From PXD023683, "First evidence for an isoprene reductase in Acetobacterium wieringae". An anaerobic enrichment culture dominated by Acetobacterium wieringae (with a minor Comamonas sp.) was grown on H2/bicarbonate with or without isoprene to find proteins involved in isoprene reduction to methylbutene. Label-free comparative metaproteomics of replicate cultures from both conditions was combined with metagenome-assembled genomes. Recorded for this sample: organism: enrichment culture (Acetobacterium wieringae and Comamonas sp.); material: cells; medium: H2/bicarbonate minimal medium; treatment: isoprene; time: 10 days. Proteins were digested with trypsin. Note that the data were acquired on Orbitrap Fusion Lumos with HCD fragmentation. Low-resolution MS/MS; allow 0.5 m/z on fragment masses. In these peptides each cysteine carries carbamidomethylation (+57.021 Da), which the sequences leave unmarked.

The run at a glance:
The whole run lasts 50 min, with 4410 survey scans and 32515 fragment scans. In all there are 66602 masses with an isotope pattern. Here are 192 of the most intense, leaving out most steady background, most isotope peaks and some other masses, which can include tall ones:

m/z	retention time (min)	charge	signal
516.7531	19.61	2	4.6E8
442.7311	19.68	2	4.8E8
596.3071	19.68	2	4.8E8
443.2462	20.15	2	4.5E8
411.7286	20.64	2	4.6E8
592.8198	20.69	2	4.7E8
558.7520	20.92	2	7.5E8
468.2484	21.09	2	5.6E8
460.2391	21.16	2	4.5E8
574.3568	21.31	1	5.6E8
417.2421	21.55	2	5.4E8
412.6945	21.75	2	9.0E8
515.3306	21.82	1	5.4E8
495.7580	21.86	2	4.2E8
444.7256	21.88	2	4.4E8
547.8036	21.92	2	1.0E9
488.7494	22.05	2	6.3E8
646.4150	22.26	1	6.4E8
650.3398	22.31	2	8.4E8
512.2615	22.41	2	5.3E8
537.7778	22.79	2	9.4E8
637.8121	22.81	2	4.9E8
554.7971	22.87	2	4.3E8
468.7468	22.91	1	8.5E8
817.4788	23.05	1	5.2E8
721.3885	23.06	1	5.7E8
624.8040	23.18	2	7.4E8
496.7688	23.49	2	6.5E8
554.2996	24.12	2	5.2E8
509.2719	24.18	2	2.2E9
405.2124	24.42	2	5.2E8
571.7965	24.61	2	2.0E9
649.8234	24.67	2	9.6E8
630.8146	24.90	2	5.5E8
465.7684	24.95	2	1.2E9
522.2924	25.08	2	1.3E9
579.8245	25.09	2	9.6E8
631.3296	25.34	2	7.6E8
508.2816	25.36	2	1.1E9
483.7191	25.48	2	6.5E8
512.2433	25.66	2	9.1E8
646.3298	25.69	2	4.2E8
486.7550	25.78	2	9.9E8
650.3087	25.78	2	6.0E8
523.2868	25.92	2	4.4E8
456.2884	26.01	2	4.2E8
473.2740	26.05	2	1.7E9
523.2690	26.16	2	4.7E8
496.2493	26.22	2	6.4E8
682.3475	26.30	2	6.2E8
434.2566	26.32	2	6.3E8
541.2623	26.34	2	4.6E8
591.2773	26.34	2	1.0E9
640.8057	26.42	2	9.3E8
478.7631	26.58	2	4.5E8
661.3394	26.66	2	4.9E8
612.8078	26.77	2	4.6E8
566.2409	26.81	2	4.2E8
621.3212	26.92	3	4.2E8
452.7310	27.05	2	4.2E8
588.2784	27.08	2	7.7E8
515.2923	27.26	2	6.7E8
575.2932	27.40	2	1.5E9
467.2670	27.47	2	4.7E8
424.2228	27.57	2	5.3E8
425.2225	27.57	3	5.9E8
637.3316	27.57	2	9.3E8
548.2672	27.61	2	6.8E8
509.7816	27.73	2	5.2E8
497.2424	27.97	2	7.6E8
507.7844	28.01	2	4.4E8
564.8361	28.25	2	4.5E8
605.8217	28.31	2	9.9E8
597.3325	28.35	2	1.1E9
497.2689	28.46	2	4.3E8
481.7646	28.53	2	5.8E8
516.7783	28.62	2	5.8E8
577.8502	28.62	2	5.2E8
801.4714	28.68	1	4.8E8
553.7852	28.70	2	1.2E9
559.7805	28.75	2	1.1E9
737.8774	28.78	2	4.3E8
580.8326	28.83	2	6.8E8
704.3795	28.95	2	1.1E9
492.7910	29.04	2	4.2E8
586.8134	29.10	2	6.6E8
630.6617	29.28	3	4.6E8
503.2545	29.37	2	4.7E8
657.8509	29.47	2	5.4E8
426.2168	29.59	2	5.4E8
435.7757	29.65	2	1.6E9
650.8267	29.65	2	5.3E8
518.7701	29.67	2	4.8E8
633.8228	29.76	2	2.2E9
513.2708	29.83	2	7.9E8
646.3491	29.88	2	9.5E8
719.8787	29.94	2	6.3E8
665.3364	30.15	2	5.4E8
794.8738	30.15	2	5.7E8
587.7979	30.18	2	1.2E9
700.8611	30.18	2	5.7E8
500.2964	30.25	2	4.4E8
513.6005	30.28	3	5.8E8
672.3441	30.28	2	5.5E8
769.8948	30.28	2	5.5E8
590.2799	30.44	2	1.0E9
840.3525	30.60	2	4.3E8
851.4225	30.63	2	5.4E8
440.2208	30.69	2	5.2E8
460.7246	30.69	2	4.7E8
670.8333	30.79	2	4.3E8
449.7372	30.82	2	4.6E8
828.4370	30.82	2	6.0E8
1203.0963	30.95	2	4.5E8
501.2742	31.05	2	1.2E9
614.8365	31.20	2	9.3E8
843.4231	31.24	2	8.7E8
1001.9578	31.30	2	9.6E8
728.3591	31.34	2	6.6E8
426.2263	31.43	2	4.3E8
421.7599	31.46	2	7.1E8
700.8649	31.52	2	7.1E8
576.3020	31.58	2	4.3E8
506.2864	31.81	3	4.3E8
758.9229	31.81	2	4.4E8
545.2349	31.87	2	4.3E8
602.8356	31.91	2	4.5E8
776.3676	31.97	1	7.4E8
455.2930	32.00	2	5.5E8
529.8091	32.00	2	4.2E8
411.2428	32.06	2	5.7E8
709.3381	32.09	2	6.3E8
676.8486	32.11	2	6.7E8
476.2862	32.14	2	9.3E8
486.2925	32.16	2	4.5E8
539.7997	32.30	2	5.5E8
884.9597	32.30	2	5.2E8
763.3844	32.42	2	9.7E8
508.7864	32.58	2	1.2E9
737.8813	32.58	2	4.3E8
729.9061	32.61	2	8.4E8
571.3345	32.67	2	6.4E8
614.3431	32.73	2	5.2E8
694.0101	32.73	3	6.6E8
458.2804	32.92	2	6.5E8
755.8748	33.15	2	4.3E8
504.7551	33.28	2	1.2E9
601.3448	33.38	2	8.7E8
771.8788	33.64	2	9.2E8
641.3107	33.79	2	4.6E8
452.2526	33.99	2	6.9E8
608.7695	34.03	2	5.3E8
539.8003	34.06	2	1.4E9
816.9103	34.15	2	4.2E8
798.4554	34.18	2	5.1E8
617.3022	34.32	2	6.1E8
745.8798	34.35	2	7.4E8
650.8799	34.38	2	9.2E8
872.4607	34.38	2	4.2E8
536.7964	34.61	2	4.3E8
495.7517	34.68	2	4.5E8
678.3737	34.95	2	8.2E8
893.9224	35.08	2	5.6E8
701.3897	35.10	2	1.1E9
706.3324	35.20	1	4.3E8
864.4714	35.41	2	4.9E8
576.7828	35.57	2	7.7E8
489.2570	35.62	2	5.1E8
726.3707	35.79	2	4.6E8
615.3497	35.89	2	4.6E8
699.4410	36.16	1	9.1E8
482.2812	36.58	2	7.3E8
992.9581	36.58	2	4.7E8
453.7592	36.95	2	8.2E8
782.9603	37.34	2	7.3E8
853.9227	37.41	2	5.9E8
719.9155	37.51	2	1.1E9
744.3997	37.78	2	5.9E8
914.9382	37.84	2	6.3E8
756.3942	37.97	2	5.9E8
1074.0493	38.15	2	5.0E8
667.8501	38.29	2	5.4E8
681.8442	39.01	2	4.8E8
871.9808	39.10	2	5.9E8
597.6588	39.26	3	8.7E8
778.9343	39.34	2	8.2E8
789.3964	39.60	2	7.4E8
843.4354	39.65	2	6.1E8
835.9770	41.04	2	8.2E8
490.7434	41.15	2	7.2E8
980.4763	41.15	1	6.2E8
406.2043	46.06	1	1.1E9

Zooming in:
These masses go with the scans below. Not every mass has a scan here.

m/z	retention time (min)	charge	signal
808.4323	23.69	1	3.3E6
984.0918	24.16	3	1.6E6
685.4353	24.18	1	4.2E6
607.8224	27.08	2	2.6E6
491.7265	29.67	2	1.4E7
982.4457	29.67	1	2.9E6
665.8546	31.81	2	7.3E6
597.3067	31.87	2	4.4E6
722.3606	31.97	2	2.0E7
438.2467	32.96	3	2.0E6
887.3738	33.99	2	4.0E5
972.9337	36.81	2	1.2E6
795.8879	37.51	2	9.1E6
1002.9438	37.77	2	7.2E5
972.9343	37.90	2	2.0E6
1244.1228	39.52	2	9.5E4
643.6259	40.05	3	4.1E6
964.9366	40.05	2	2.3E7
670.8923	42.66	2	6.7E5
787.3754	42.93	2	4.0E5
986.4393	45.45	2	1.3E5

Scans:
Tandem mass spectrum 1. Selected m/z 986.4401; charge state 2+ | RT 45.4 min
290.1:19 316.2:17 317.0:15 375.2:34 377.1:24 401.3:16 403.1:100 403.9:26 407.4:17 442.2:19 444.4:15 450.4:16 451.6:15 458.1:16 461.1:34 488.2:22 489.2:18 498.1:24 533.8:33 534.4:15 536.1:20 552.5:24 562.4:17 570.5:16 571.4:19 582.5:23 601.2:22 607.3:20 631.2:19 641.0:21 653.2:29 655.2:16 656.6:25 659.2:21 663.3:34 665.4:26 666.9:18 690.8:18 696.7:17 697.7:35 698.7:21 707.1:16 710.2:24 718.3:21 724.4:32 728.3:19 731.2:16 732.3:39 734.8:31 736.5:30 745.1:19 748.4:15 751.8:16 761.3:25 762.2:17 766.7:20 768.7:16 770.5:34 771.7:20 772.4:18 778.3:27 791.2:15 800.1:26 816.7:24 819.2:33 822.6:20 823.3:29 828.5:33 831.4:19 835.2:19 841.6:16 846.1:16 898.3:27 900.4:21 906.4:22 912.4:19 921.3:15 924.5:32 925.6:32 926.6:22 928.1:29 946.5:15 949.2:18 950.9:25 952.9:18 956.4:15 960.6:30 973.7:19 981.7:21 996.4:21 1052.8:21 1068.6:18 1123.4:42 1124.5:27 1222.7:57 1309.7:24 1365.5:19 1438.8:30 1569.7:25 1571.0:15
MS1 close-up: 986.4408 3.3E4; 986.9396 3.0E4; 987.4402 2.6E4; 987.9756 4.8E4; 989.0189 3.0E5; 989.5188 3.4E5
Annotated peaks: 407.4 is y3 +MEK | 607.3 is y5 +SL | 736.5 is y6 +E | 823.3 is y7 +S | 924.5 is y8 +T | 1052.8 is y9 +Q | 1123.4 is y10 +A | 562.4 is y10(2+) | 1222.7 is y11 +V | 1309.7 is y12 +S | 1438.8 is y13 +E | 1569.7 is y14 +M | 290.1 is b2 +[Carbamyl]-DM | 403.1 is b3 +I | 534.4 is b4 +M | 663.3 is b5 +E | 1365.5 is b12 | 732.3 is b6-18 | 831.4 is b7-18 | 375.2 is a3 | 1124.5 is y10 M+1
Peptide candidates:
* [Carbamyl]-DMIMESVAQTSESLMEK (confidence 90%)

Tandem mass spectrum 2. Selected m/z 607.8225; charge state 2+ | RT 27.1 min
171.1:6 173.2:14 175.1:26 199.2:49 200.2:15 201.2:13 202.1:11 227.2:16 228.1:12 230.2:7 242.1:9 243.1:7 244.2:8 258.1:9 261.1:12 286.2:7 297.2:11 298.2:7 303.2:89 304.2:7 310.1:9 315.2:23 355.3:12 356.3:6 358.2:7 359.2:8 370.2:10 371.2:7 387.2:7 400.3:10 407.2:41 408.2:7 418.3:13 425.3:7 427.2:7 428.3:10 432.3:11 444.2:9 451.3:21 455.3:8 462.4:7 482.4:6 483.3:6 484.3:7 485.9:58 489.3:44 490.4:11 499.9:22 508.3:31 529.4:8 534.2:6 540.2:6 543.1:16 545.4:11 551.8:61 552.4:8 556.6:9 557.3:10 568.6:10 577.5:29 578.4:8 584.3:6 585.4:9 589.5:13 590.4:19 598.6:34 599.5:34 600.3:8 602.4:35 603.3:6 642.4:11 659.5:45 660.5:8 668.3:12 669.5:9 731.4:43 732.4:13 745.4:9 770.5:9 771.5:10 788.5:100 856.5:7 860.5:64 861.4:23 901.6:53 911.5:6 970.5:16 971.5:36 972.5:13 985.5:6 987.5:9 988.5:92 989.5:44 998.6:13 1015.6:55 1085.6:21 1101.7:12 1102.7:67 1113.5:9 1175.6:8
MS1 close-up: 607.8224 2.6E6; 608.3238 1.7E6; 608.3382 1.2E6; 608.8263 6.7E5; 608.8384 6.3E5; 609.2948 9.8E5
Annotated peaks: 175.1 is y1 +R | 303.2 is y2 +Q | 418.3 is y3 +D | 489.3 is y4 +A | 602.4 is y5 +I | 731.4 is y6 +E | 860.5 is y7 +E | 988.5 is y8 +Q | 1101.7 is y9 +I | 227.2 is b2 +II | 355.3 is b3 +Q | 484.3 is b4 +E | 286.2 is y2-17 | 584.3 is y5-18 | 970.5 is y8-18 | 199.2 is a2 | 585.4 is y5-17 or a5 | 598.6 is parent-18(2+) | 490.4 is y4 M+1 | 603.3 is y5 M+1 | 732.4 is y6 M+1 | 861.4 is y7 M+1 | 989.5 is y8 M+1
Peptide candidates:
* IIQEEIADQR (confidence 99%)

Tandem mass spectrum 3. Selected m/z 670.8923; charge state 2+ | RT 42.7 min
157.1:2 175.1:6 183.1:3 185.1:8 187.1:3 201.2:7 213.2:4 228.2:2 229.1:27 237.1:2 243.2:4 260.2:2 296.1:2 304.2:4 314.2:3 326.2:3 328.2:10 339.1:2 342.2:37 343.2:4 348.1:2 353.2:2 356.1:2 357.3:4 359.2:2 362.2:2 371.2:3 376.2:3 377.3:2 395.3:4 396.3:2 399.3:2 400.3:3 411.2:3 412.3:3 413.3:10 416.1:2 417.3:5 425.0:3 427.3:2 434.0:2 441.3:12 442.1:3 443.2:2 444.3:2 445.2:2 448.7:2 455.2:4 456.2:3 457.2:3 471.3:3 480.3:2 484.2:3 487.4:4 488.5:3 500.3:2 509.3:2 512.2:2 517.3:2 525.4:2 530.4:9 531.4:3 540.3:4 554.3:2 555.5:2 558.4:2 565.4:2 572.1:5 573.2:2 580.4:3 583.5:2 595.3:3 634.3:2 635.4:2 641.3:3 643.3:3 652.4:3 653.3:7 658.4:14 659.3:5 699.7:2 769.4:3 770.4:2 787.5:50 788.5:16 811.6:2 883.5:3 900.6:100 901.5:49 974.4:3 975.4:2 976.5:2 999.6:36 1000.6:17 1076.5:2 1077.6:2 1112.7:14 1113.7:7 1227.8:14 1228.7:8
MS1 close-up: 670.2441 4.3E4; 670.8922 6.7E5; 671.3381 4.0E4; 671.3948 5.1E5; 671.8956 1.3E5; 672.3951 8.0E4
Annotated peaks: 175.1 is y1 +R | 304.2 is y2 +E | 417.3 is y3 +L | 530.4 is y4 +L | 658.4 is y5 +Q | 787.5 is y6 +E | 900.6 is y7 +I | 999.6 is y8 +V | 1112.7 is y9 +L | 1227.8 is y10 +D | 229.1 is b2 +ID | 342.2 is b3 +L | 441.3 is b4 +V | 811.6 is b7 +IEQ | 399.3 is y3-18 | 400.3 is y3-17 | 769.4 is y6-18 | 883.5 is y7-17 | 201.2 is a2 | 314.2 is a3 | 413.3 is a4 | 531.4 is y4 M+1 | 659.3 is y5 M+1 | 788.5 is y6 M+1 | 901.5 is y7 M+1 | 1000.6 is y8 M+1 | 1113.7 is y9 M+1 | 1228.7 is y10 M+1
Peptide candidates:
* IDLVIEQLLER (confidence 99%)

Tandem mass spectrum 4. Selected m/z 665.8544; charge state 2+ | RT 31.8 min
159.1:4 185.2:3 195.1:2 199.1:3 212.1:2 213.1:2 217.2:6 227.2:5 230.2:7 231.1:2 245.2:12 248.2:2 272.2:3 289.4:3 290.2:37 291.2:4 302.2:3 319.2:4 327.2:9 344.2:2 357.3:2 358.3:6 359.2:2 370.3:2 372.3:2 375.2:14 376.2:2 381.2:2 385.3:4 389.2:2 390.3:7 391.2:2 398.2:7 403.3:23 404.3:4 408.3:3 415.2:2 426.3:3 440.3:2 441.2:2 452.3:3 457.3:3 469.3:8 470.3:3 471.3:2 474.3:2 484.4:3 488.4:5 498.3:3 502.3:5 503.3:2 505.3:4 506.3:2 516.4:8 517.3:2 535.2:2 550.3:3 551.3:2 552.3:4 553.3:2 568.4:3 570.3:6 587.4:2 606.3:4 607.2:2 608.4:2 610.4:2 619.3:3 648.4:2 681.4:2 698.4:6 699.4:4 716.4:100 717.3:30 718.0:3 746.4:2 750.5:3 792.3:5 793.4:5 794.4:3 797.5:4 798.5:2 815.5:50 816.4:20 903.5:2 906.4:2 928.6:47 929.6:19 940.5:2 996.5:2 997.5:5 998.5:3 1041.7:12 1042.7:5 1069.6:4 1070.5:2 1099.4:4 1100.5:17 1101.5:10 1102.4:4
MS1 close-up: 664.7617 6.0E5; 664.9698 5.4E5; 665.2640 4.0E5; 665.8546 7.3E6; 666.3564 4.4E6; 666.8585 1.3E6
Annotated peaks: 248.2 is y2 +TK | 319.2 is y3 +A | 390.3 is y4 +A | 505.3 is y5 +D | 619.3 is y6 +N | 716.4 is y7 +P | 815.5 is y8 +V | 928.6 is y9 +I | 1041.7 is y10 +I | 159.1 is b2 +TG | 290.2 is b3 +M | 403.3 is b4 +I | 516.4 is b5 +I | 230.2 is y2-18 | 302.2 is y3-17 | 372.3 is y4-18 | 698.4 is y7-18 | 797.5 is y8-18 | 272.2 is b3-18 | 385.3 is b4-18 | 498.3 is b5-18 | 375.2 is a4 | 391.2 is y4 M+1 | 404.3 is b4 M+1 | 517.3 is b5 M+1 | 717.3 is y7 M+1 | 816.4 is y8 M+1 | 929.6 is y9 M+1 | 1042.7 is y10 M+1
Peptide candidates:
* TGMIIVPNDAATK (confidence 99%)

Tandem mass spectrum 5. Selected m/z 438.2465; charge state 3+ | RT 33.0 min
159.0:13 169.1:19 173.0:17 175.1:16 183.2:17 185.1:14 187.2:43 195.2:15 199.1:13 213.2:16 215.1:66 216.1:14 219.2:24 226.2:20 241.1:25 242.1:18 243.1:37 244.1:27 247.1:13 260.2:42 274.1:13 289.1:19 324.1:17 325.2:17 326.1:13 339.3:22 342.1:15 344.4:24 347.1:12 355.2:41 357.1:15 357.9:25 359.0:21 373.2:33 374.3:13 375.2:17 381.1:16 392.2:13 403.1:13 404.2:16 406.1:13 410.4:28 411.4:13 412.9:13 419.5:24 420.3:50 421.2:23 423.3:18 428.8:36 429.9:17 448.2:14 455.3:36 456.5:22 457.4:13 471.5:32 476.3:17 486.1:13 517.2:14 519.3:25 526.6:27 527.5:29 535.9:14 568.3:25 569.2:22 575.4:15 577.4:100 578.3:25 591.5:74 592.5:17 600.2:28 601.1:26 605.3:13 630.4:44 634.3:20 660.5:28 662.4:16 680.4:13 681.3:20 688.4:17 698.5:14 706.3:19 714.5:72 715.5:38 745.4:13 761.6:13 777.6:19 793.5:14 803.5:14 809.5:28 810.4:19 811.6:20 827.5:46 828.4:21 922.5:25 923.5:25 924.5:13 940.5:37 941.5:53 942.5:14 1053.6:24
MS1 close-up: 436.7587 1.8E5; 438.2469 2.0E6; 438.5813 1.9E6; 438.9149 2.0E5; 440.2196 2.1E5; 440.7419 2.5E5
Annotated peaks: 260.2 is y2 +LK | 373.2 is y3 +I | 187.2 is y3(2+) | 577.4 is y5 +GF | 289.1 is y5(2+) | 714.5 is y6 +H | 827.5 is y7 +I | 941.5 is y8 +N | 471.5 is y8(2+) | 535.9 is y9(2+) +E | 600.2 is y10(2+) +E | 243.1 is b2 +LE | 486.1 is b4 +EN | 793.5 is b7 +IHG | 940.5 is b8 +F | 922.5 is b8-18 | 215.1 is a2 | 357.9 is y6(2+) or y9(3+) | 1053.6 is b9 or y9-17 | 578.3 is y5 M+1 | 715.5 is y6 M+1 | 828.4 is y7 M+1 | 942.5 is y8 M+1
Peptide candidates:
* LEENIHGFILK (confidence 99%)

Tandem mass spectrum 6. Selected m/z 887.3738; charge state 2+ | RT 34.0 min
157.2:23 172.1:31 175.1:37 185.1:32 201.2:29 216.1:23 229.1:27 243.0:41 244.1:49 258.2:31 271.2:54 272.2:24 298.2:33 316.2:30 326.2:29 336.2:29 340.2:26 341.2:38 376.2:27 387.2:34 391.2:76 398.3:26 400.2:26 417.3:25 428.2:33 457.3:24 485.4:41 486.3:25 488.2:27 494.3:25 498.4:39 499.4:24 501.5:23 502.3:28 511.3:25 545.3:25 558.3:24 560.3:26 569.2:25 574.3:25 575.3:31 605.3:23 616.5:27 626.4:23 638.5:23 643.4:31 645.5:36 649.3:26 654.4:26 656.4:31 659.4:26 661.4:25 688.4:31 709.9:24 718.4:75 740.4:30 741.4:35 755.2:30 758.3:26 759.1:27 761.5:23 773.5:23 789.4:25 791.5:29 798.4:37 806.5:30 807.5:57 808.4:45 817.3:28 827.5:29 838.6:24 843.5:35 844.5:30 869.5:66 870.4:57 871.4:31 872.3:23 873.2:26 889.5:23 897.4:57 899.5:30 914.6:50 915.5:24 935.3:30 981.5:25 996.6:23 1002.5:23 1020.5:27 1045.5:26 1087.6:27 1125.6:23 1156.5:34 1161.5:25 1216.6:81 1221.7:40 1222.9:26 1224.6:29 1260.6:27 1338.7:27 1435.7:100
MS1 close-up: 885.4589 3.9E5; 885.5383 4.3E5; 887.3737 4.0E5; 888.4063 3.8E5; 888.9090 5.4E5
Annotated peaks: nothing assigned
Peptide candidates: no peptide assigned

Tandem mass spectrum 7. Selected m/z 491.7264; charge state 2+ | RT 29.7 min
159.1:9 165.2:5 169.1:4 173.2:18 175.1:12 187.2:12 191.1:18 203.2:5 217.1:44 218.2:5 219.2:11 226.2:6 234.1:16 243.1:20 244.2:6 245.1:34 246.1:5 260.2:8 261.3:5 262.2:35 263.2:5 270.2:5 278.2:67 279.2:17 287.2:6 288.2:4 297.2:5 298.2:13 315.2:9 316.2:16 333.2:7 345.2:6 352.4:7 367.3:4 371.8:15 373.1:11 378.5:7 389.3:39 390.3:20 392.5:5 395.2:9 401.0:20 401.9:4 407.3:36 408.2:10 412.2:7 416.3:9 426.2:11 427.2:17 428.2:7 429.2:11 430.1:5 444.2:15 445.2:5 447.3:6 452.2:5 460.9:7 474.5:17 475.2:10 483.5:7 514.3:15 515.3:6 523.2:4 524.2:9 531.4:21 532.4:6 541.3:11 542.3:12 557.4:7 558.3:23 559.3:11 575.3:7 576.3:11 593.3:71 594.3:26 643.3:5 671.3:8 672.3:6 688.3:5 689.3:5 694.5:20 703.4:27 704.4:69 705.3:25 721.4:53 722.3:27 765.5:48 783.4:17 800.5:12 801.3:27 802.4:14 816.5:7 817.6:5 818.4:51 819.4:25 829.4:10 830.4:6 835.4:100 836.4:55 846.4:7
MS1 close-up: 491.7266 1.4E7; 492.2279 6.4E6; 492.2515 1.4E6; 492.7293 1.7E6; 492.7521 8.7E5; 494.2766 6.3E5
Annotated peaks: 278.2 is y2 +MK | 407.3 is y3 +E | 593.3 is y4 +W | 297.2 is y4(2+) | 721.4 is y5 +Q | 835.4 is y6 +N | 262.2 is b2 +FN | 576.3 is b4 +QW | 260.2 is y2-18 | 575.3 is y4-18 | 703.4 is y5-18 | 245.1 is b2-17 | 373.1 is b3-17 | 558.3 is b4-18 | 688.3 is b5-17 | 234.1 is a2 | 818.4 is b6-18 or y6-17 | 159.1 is immonium W | 408.2 is y3 M+1 | 594.3 is y4 M+1 | 722.3 is y5 M+1
Peptide candidates:
* FNQWEMK (confidence 99%)

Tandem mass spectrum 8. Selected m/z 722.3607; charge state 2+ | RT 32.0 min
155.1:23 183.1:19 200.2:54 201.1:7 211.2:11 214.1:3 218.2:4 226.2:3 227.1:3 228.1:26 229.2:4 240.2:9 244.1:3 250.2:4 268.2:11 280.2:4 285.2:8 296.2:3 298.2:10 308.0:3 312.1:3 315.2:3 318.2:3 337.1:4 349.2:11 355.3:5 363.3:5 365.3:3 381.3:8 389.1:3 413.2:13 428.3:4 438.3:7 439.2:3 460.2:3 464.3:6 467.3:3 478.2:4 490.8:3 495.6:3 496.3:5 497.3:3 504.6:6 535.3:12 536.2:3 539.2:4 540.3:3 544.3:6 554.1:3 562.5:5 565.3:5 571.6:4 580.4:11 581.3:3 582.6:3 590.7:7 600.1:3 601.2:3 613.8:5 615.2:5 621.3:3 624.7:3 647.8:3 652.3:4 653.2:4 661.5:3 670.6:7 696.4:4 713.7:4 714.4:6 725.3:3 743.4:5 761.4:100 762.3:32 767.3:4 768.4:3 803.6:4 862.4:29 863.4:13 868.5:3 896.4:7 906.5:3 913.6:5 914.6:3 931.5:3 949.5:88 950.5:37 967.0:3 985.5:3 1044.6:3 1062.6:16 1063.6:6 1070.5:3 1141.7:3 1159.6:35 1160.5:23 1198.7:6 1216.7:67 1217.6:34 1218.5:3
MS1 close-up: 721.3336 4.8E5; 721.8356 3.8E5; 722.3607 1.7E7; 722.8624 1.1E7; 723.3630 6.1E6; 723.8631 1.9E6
Annotated peaks: 218.2 is y2 +AK | 349.2 is y3 +M | 464.3 is y4 +D | 535.3 is y5 +A | 761.4 is y7 +PE | 862.4 is y8 +T | 949.5 is y9 +S | 1062.6 is y10 +I | 1159.6 is y11 +P | 580.4 is y11(2+) | 1216.7 is y12 +G | 228.1 is b2 +NI | 285.2 is b3 +G | 743.4 is y7-18 | 931.5 is y9-18 | 1044.6 is y10-18 | 211.2 is b2-17 | 268.2 is b3-17 | 365.3 is b4-17 | 478.2 is b5-17 | 565.3 is b6-17 | 200.2 is a2 | 467.3 is a5 | 536.2 is y5 M+1 | 762.3 is y7 M+1 | 863.4 is y8 M+1 | 950.5 is y9 M+1 | 1063.6 is y10 M+1 | 1160.5 is y11 M+1 | 1217.6 is y12 M+1
Peptide candidates:
* NIGPISTPEADMAK (confidence 99%)

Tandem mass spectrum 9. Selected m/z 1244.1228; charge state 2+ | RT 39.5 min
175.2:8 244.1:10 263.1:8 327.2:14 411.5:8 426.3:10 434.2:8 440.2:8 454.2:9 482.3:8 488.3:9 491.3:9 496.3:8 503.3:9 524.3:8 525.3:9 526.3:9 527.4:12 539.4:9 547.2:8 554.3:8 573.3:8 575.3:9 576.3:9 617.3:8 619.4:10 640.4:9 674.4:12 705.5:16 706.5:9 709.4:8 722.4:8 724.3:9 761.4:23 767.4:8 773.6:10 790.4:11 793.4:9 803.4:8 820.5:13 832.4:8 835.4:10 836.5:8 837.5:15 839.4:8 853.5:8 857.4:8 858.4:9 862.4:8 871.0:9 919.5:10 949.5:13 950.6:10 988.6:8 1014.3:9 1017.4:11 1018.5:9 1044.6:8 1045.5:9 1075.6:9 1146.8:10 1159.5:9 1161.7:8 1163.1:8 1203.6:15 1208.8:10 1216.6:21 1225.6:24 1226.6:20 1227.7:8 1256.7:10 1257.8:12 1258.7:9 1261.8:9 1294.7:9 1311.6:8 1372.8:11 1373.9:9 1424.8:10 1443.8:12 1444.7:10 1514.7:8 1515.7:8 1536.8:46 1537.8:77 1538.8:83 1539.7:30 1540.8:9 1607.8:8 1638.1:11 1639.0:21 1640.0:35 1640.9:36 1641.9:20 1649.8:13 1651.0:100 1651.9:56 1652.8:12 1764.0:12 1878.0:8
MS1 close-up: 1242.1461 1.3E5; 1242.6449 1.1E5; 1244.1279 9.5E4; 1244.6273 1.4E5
Annotated peaks: 175.2 is y1 +R | 503.3 is y5 | 705.5 is y7 +TT | 919.5 is y9 +LT | 1075.6 is y11 +GV | 1146.8 is y12 +A | 1261.8 is y13 +D | 1424.8 is y14 +Y | 1651.0 is y16 +PE | 1764.0 is y17 +L | 1878.0 is y18 +N | 263.1 is b2 +YV | 724.3 is b6 | 837.5 is b7 +L | 1536.8 is y15-17 | 820.5 is b7-17 | 1045.5 is b9-18 | 1651.9 is y16 M+1
Peptide candidates:
* YVAEFNLPEYDAGVLTTTGVTAR (confidence 99%)

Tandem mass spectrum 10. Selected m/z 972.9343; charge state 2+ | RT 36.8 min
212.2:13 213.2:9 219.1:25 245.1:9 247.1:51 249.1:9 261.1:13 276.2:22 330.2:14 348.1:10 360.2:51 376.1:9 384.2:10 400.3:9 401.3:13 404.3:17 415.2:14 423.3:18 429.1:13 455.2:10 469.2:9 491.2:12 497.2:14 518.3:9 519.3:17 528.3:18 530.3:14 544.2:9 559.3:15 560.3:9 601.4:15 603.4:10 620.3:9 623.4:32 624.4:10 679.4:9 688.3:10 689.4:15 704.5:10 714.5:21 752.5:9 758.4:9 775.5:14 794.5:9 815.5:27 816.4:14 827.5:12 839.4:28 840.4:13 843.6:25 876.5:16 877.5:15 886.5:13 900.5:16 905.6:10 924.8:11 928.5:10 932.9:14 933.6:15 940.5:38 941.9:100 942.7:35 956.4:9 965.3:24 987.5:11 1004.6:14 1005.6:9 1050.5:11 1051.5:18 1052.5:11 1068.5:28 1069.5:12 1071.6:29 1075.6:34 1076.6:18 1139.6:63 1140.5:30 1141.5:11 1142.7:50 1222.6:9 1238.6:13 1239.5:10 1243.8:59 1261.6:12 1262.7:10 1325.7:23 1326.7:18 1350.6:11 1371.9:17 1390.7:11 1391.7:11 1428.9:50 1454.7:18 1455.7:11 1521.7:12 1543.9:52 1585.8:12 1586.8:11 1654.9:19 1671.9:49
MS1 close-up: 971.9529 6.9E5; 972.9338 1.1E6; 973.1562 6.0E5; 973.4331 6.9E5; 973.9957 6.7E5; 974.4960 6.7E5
Annotated peaks: 276.2 is y2 +EK | 423.3 is y3 +M[Oxidation] | 623.4 is y5 +SL | 752.5 is y6 +E | 839.4 is y7 +S | 940.5 is y8 +T | 1068.5 is y9 +Q | 1139.6 is y10 +A | 1238.6 is y11 +V | 1325.7 is y12 +S | 1454.7 is y13 +E | 1585.8 is y14 +M | 247.1 is b2 +DM | 360.2 is b3 +I | 491.2 is b4 +M | 620.3 is b5 +E | 518.3 is y4-18 | 519.3 is y4-17 | 1050.5 is y9-18 | 1051.5 is y9-17 | 689.4 is b6-18 | 987.5 is b9-18 | 219.1 is a2 | 679.4 is a6 | 624.4 is y5 M+1 | 840.4 is y7 M+1 | 1052.5 is y9-17 M+1 | 1069.5 is y9 M+1 | 1140.5 is y10 M+1 | 1239.5 is y11 M+1 | 1326.7 is y12 M+1 | 1455.7 is y13 M+1 | 1586.8 is y14 M+1
Peptide candidates:
* DMIMESVAQTSESLM[Oxidation]EK (confidence 99%)

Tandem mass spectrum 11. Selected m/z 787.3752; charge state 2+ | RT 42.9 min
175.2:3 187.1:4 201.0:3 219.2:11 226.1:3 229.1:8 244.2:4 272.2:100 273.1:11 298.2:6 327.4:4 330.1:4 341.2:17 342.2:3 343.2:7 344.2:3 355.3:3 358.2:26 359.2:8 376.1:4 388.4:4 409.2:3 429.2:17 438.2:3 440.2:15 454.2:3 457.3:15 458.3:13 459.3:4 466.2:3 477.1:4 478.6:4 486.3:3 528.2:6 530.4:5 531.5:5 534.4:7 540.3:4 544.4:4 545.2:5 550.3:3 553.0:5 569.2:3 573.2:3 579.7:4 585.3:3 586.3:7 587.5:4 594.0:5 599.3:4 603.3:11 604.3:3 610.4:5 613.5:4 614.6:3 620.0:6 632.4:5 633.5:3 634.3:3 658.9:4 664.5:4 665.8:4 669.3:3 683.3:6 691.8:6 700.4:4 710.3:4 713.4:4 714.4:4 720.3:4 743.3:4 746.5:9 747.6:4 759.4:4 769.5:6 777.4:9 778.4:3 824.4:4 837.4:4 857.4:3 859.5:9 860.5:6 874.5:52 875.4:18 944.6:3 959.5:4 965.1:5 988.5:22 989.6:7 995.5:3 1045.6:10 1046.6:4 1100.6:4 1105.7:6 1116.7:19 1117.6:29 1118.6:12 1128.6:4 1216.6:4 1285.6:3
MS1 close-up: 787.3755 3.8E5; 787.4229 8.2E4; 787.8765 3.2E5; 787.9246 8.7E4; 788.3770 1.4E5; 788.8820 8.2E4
Annotated peaks: 175.2 is y1 +R | 272.2 is y2 +P | 534.4 is y4 +FD | 720.3 is y5 +W | 777.4 is y6 +G | 874.5 is y7 +P | 988.5 is y8 +N | 1117.6 is y9 +E | 1216.6 is y10 +V | 358.2 is b3 +[Gln->pyro-Glu]-QVF | 457.3 is b4 +V | 586.3 is b5 +E | 700.4 is b6 +N | 759.4 is y6-18 | 857.4 is y7-17 | 341.2 is b3-17 | 440.2 is b4-17 | 569.2 is b5-17 | 683.3 is b6-17 | 837.4 is b8-17 | 1285.6 is b11-17 | 359.2 is b3 M+1 | 875.4 is y7 M+1 | 989.6 is y8 M+1 | 1118.6 is y9 M+1
Peptide candidates:
* [Gln->pyro-Glu]-QVFVENPGWFDPR (confidence 99%)

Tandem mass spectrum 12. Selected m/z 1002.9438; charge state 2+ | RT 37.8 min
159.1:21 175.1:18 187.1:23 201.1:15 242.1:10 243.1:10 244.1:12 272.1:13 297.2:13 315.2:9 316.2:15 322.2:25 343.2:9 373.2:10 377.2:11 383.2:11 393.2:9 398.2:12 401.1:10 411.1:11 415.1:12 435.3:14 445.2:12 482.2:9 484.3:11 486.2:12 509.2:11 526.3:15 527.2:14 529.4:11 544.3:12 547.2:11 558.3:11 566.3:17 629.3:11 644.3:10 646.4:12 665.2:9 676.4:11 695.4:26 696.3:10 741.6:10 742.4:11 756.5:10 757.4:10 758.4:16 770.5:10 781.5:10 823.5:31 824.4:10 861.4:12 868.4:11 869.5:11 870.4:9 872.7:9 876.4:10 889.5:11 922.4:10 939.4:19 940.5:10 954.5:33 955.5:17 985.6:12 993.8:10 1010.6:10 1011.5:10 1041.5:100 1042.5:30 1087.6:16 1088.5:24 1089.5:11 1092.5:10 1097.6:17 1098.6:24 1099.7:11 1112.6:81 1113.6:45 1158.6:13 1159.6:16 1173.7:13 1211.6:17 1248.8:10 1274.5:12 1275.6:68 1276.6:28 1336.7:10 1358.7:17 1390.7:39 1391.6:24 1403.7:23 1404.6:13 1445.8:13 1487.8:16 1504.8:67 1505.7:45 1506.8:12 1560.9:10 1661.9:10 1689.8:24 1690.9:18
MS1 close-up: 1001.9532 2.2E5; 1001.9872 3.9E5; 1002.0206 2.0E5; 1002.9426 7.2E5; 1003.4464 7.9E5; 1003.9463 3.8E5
Annotated peaks: 175.1 is y1 +R | 322.2 is y2 +F | 435.3 is y3 +I | 566.3 is y4 +M | 695.4 is y5 +E | 823.5 is y6 +Q | 954.5 is y7 +M | 1041.5 is y8 +S | 1112.6 is y9 +A | 1275.6 is y10 +Y | 1390.7 is y11 +D | 1504.8 is y12 +N | 1689.8 is y14 +GQ | 187.1 is b2 +SV | 316.2 is b3 +E | 373.2 is b4 +G | 484.3 is b5-17 | 876.4 is b8-17 | 993.8 is parent-18(2+) | 696.3 is y5 M+1 | 824.4 is y6 M+1 | 955.5 is y7 M+1 | 1042.5 is y8 M+1 | 1113.6 is y9 M+1 | 1276.6 is y10 M+1 | 1391.6 is y11 M+1 | 1505.7 is y12 M+1 | 1690.9 is y14 M+1
Peptide candidates:
* SVEGQNDYASMQEMIFR (confidence 99%)

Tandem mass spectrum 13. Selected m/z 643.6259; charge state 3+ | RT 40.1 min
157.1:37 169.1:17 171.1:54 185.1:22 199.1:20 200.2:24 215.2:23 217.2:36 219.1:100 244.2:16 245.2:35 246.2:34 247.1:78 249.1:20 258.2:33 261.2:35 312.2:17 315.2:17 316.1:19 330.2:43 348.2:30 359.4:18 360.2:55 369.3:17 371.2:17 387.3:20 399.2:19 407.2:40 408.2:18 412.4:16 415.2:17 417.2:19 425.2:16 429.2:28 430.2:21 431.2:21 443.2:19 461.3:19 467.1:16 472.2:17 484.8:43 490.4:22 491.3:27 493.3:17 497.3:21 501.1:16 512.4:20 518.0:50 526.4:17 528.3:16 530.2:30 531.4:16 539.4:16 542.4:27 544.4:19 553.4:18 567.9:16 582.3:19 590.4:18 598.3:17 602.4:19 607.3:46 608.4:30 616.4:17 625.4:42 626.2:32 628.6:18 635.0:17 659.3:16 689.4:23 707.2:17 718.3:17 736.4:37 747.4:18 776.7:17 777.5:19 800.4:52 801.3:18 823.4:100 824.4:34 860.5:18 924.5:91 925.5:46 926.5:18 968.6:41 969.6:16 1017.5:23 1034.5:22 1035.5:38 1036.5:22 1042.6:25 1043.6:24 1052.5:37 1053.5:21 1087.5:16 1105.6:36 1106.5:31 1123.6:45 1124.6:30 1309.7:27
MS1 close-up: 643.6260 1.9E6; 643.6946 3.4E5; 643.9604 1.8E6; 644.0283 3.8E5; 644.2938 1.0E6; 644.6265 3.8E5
Against scan 10, the neutral mass is about 16.00 Da lighter. The peaks in common include that scan's b2, b3 and b4. Shifted by that mass: scan 10's y3 to 407.2, y5 to 607.3, y6 to 736.4, y7 to 823.4, y8 to 924.5.
Annotated peaks: 407.2 is y3 +MEK | 607.3 is y5 +SL | 736.4 is y6 +E | 823.4 is y7 +S | 412.4 is y7(2+) | 924.5 is y8 +T | 1052.5 is y9 +Q | 1123.6 is y10 +A | 1309.7 is y12 +SV | 247.1 is b2 +DM | 360.2 is b3 +I | 491.3 is b4 +M | 707.2 is b6 +ES | 219.1 is a2 | 824.4 is y7 M+1 | 925.5 is y8 M+1 | 1053.5 is y9 M+1 | 1124.6 is y10 M+1
Peptide candidates:
* DMIMESVAQTSESLMEK (confidence 99%)

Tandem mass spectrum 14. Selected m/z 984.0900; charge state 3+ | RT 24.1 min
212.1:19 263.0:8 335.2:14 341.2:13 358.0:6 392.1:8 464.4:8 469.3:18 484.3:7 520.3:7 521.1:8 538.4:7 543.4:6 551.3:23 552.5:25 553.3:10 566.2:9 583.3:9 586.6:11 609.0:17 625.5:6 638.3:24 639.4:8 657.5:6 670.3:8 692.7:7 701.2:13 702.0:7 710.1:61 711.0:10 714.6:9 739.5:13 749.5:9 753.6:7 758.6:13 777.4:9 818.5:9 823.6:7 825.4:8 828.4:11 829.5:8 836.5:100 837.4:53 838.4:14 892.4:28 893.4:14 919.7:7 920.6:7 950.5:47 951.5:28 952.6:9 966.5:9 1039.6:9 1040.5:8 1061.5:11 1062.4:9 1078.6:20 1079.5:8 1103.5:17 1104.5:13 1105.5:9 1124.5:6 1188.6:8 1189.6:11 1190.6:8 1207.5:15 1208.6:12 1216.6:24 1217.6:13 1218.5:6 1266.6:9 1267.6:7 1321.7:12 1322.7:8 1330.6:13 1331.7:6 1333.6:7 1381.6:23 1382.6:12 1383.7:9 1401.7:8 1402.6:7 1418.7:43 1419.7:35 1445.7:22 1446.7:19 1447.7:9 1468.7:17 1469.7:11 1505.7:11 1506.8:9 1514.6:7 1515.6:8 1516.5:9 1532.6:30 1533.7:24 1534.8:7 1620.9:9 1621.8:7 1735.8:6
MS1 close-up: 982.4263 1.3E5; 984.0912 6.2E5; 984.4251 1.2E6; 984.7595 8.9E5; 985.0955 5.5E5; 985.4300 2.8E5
Annotated peaks: 335.2 is y3 +STK | 464.4 is y4 +E | 551.3 is y5 +S | 638.3 is y6 +S | 739.5 is y7 +T | 836.5 is y8 +P | 950.5 is y9 +N | 1078.6 is y10 +Q | 1207.5 is y11 +E | 1321.7 is y12 +N | 1418.7 is y13 +P | 710.1 is y13(2+) | 1505.7 is y14 +S | 753.6 is y14(2+) | 1620.9 is y15 +D | 263.0 is b2 +M[Oxidation]D | 392.1 is b3 +E | 520.3 is b4 +Q | 777.4 is b6 +TR | 892.4 is b7 +D | 1103.5 is b9 +PN | 552.5 is b9(2+) | 609.0 is b10(2+) +L | 1330.6 is b11 +N | 1445.7 is b12 +D | 1532.6 is b13 +S | 818.5 is y8-18 | 1061.5 is y10-17 | 1189.6 is y11-18 | 1401.7 is y13-17 | 1514.6 is b13-18 | 1515.6 is b13-17 | 1188.6 is a10 | 639.4 is y6 M+1 | 837.4 is y8 M+1 | 893.4 is b7 M+1 | 951.5 is y9 M+1 | 1062.4 is y10-17 M+1 | 1079.5 is y10 M+1 | 1104.5 is b9 M+1 | 1208.6 is y11 M+1 | 1322.7 is y12 M+1 | 1331.7 is b11 M+1 | 1419.7 is y13 M+1 | 1446.7 is b12 M+1 | 1506.8 is y14 M+1 | 1516.5 is b13-17 M+1 | 1533.7 is b13 M+1 | 1621.8 is y15 M+1
Peptide candidates:
* M[Oxidation]DEQTRDPNLNDSPNEQNPTSSESTK (confidence 99%)

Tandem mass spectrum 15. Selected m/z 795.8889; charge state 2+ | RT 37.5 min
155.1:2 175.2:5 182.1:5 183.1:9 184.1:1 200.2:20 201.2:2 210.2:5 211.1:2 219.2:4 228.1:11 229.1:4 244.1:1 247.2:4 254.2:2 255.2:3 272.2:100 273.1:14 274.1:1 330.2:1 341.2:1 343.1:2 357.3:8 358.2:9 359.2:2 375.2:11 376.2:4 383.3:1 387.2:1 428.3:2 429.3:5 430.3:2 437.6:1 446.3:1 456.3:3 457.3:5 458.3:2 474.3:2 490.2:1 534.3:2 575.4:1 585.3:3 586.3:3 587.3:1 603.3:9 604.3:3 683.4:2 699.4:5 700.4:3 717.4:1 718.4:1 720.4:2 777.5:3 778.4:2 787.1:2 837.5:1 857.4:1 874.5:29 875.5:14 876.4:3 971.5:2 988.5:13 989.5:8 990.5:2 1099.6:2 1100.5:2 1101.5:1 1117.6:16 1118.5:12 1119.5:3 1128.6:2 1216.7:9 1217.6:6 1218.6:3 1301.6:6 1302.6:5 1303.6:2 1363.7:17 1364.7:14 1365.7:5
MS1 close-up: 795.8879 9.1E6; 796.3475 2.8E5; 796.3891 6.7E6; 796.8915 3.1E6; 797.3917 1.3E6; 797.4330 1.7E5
Relative to scan 11, this peptide measures about 17.03 Da heavier. The peaks in common include that scan's y2, y4, y5, y6, y7, y8, y9 and y10. Moved by the same mass: scan 11's b3 to 375.2, b5 to 603.3, b6 to 717.4.
Annotated peaks: 175.2 is y1 +R | 272.2 is y2 +P | 387.2 is y3 +D | 534.3 is y4 +F | 720.4 is y5 +W | 777.5 is y6 +G | 874.5 is y7 +P | 988.5 is y8 +N | 1117.6 is y9 +E | 1216.7 is y10 +V | 1363.7 is y11 +F | 228.1 is b2 +QV | 375.2 is b3 +F | 603.3 is b5 +VE | 717.4 is b6 +N | 255.2 is y2-17 | 210.2 is b2-18 | 357.3 is b3-18 | 358.2 is b3-17 | 456.3 is b4-18 | 457.3 is b4-17 | 585.3 is b5-18 | 699.4 is b6-18 | 1301.6 is b11-18 | 200.2 is a2 | 787.1 is parent-18(2+) | 359.2 is b3-17 M+1 | 458.3 is b4-17 M+1 | 604.3 is b5 M+1 | 778.4 is y6 M+1 | 875.5 is y7 M+1 | 989.5 is y8 M+1 | 1118.5 is y9 M+1 | 1217.6 is y10 M+1 | 1364.7 is y11 M+1
Peptide candidates:
* QVFVENPGWFDPR (confidence 99%)

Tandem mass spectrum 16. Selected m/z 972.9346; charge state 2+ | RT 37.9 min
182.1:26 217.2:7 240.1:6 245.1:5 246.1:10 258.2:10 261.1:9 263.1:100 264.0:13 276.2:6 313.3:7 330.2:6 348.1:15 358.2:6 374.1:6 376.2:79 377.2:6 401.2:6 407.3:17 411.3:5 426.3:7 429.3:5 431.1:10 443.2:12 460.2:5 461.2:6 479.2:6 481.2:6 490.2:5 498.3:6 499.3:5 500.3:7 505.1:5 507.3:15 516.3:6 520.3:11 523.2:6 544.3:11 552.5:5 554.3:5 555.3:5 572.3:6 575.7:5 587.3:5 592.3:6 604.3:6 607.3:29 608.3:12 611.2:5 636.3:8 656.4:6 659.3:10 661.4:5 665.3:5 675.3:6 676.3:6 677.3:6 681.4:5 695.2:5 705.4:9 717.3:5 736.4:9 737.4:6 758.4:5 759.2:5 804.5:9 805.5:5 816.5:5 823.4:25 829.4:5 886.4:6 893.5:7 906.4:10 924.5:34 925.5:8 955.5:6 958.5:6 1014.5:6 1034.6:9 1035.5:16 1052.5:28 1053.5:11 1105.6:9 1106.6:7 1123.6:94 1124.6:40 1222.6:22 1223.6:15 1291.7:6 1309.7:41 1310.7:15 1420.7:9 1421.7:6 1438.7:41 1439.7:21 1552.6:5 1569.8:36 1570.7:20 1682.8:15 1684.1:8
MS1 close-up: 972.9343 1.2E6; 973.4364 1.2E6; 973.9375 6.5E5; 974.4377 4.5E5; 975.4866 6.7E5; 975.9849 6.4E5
Relative to scan 13, the neutral mass is about 16.00 Da heavier. The peaks in common include that scan's y3, y5, y6, y7, y8, y9, y10 and y12. Moved by the same mass: scan 13's b2 to 263.1, b3 to 376.2, b4 to 507.3.
Annotated peaks: 276.2 is y2 +EK | 407.3 is y3 +M | 520.3 is y4 +L | 607.3 is y5 +S | 736.4 is y6 +E | 823.4 is y7 +S | 924.5 is y8 +T | 1052.5 is y9 +Q | 1123.6 is y10 +A | 1222.6 is y11 +V | 1309.7 is y12 +S | 1438.7 is y13 +E | 1569.8 is y14 +M | 1682.8 is y15 +I | 263.1 is b2 +DM[Oxidation] | 376.2 is b3 +I | 507.3 is b4 +M | 636.3 is b5 +E | 893.5 is b8 +SVA | 258.2 is y2-18 | 1034.6 is y9-18 | 1035.5 is y9-17 | 1291.7 is y12-18 | 1420.7 is y13-18 | 245.1 is b2-18 | 246.1 is b2-17 | 358.2 is b3-18 | 490.2 is b4-17 | 705.4 is b6-18 | 804.5 is b7-18 | 348.1 is a3 | 479.2 is a4 | 695.2 is a6 | 906.4 is y8-18 or y16-18(2+) | 1105.6 is y10-18 or b10-17 | 377.2 is b3 M+1 | 608.3 is y5 M+1 | 737.4 is y6 M+1 | 925.5 is y8 M+1 | 1053.5 is y9 M+1 | 1124.6 is y10 M+1 | 1223.6 is y11 M+1 | 1310.7 is y12 M+1 | 1439.7 is y13 M+1 | 1570.7 is y14 M+1
Peptide candidates:
* DM[Oxidation]IMESVAQTSESLMEK (confidence 99%)

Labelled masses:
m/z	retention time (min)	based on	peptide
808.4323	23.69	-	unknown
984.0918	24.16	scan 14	M[Oxidation]DEQTRDPNLNDSPNEQNPTSSESTK
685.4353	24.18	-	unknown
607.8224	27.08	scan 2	IIQEEIADQR
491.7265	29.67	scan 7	FNQWEMK
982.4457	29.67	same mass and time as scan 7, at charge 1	FNQWEMK
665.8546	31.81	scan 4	TGMIIVPNDAATK
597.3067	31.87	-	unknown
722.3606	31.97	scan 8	NIGPISTPEADMAK
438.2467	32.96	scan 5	LEENIHGFILK
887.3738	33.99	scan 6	unknown
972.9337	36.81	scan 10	DMIMESVAQTSESLM[Oxidation]EK
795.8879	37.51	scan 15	QVFVENPGWFDPR
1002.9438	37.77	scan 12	SVEGQNDYASMQEMIFR
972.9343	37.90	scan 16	DM[Oxidation]IMESVAQTSESLMEK
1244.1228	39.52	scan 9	YVAEFNLPEYDAGVLTTTGVTAR
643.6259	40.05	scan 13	DMIMESVAQTSESLMEK
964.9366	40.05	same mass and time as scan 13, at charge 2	DMIMESVAQTSESLMEK
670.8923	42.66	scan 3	IDLVIEQLLER
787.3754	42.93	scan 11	[Gln->pyro-Glu]-QVFVENPGWFDPR
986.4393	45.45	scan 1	[Carbamyl]-DMIMESVAQTSESLMEK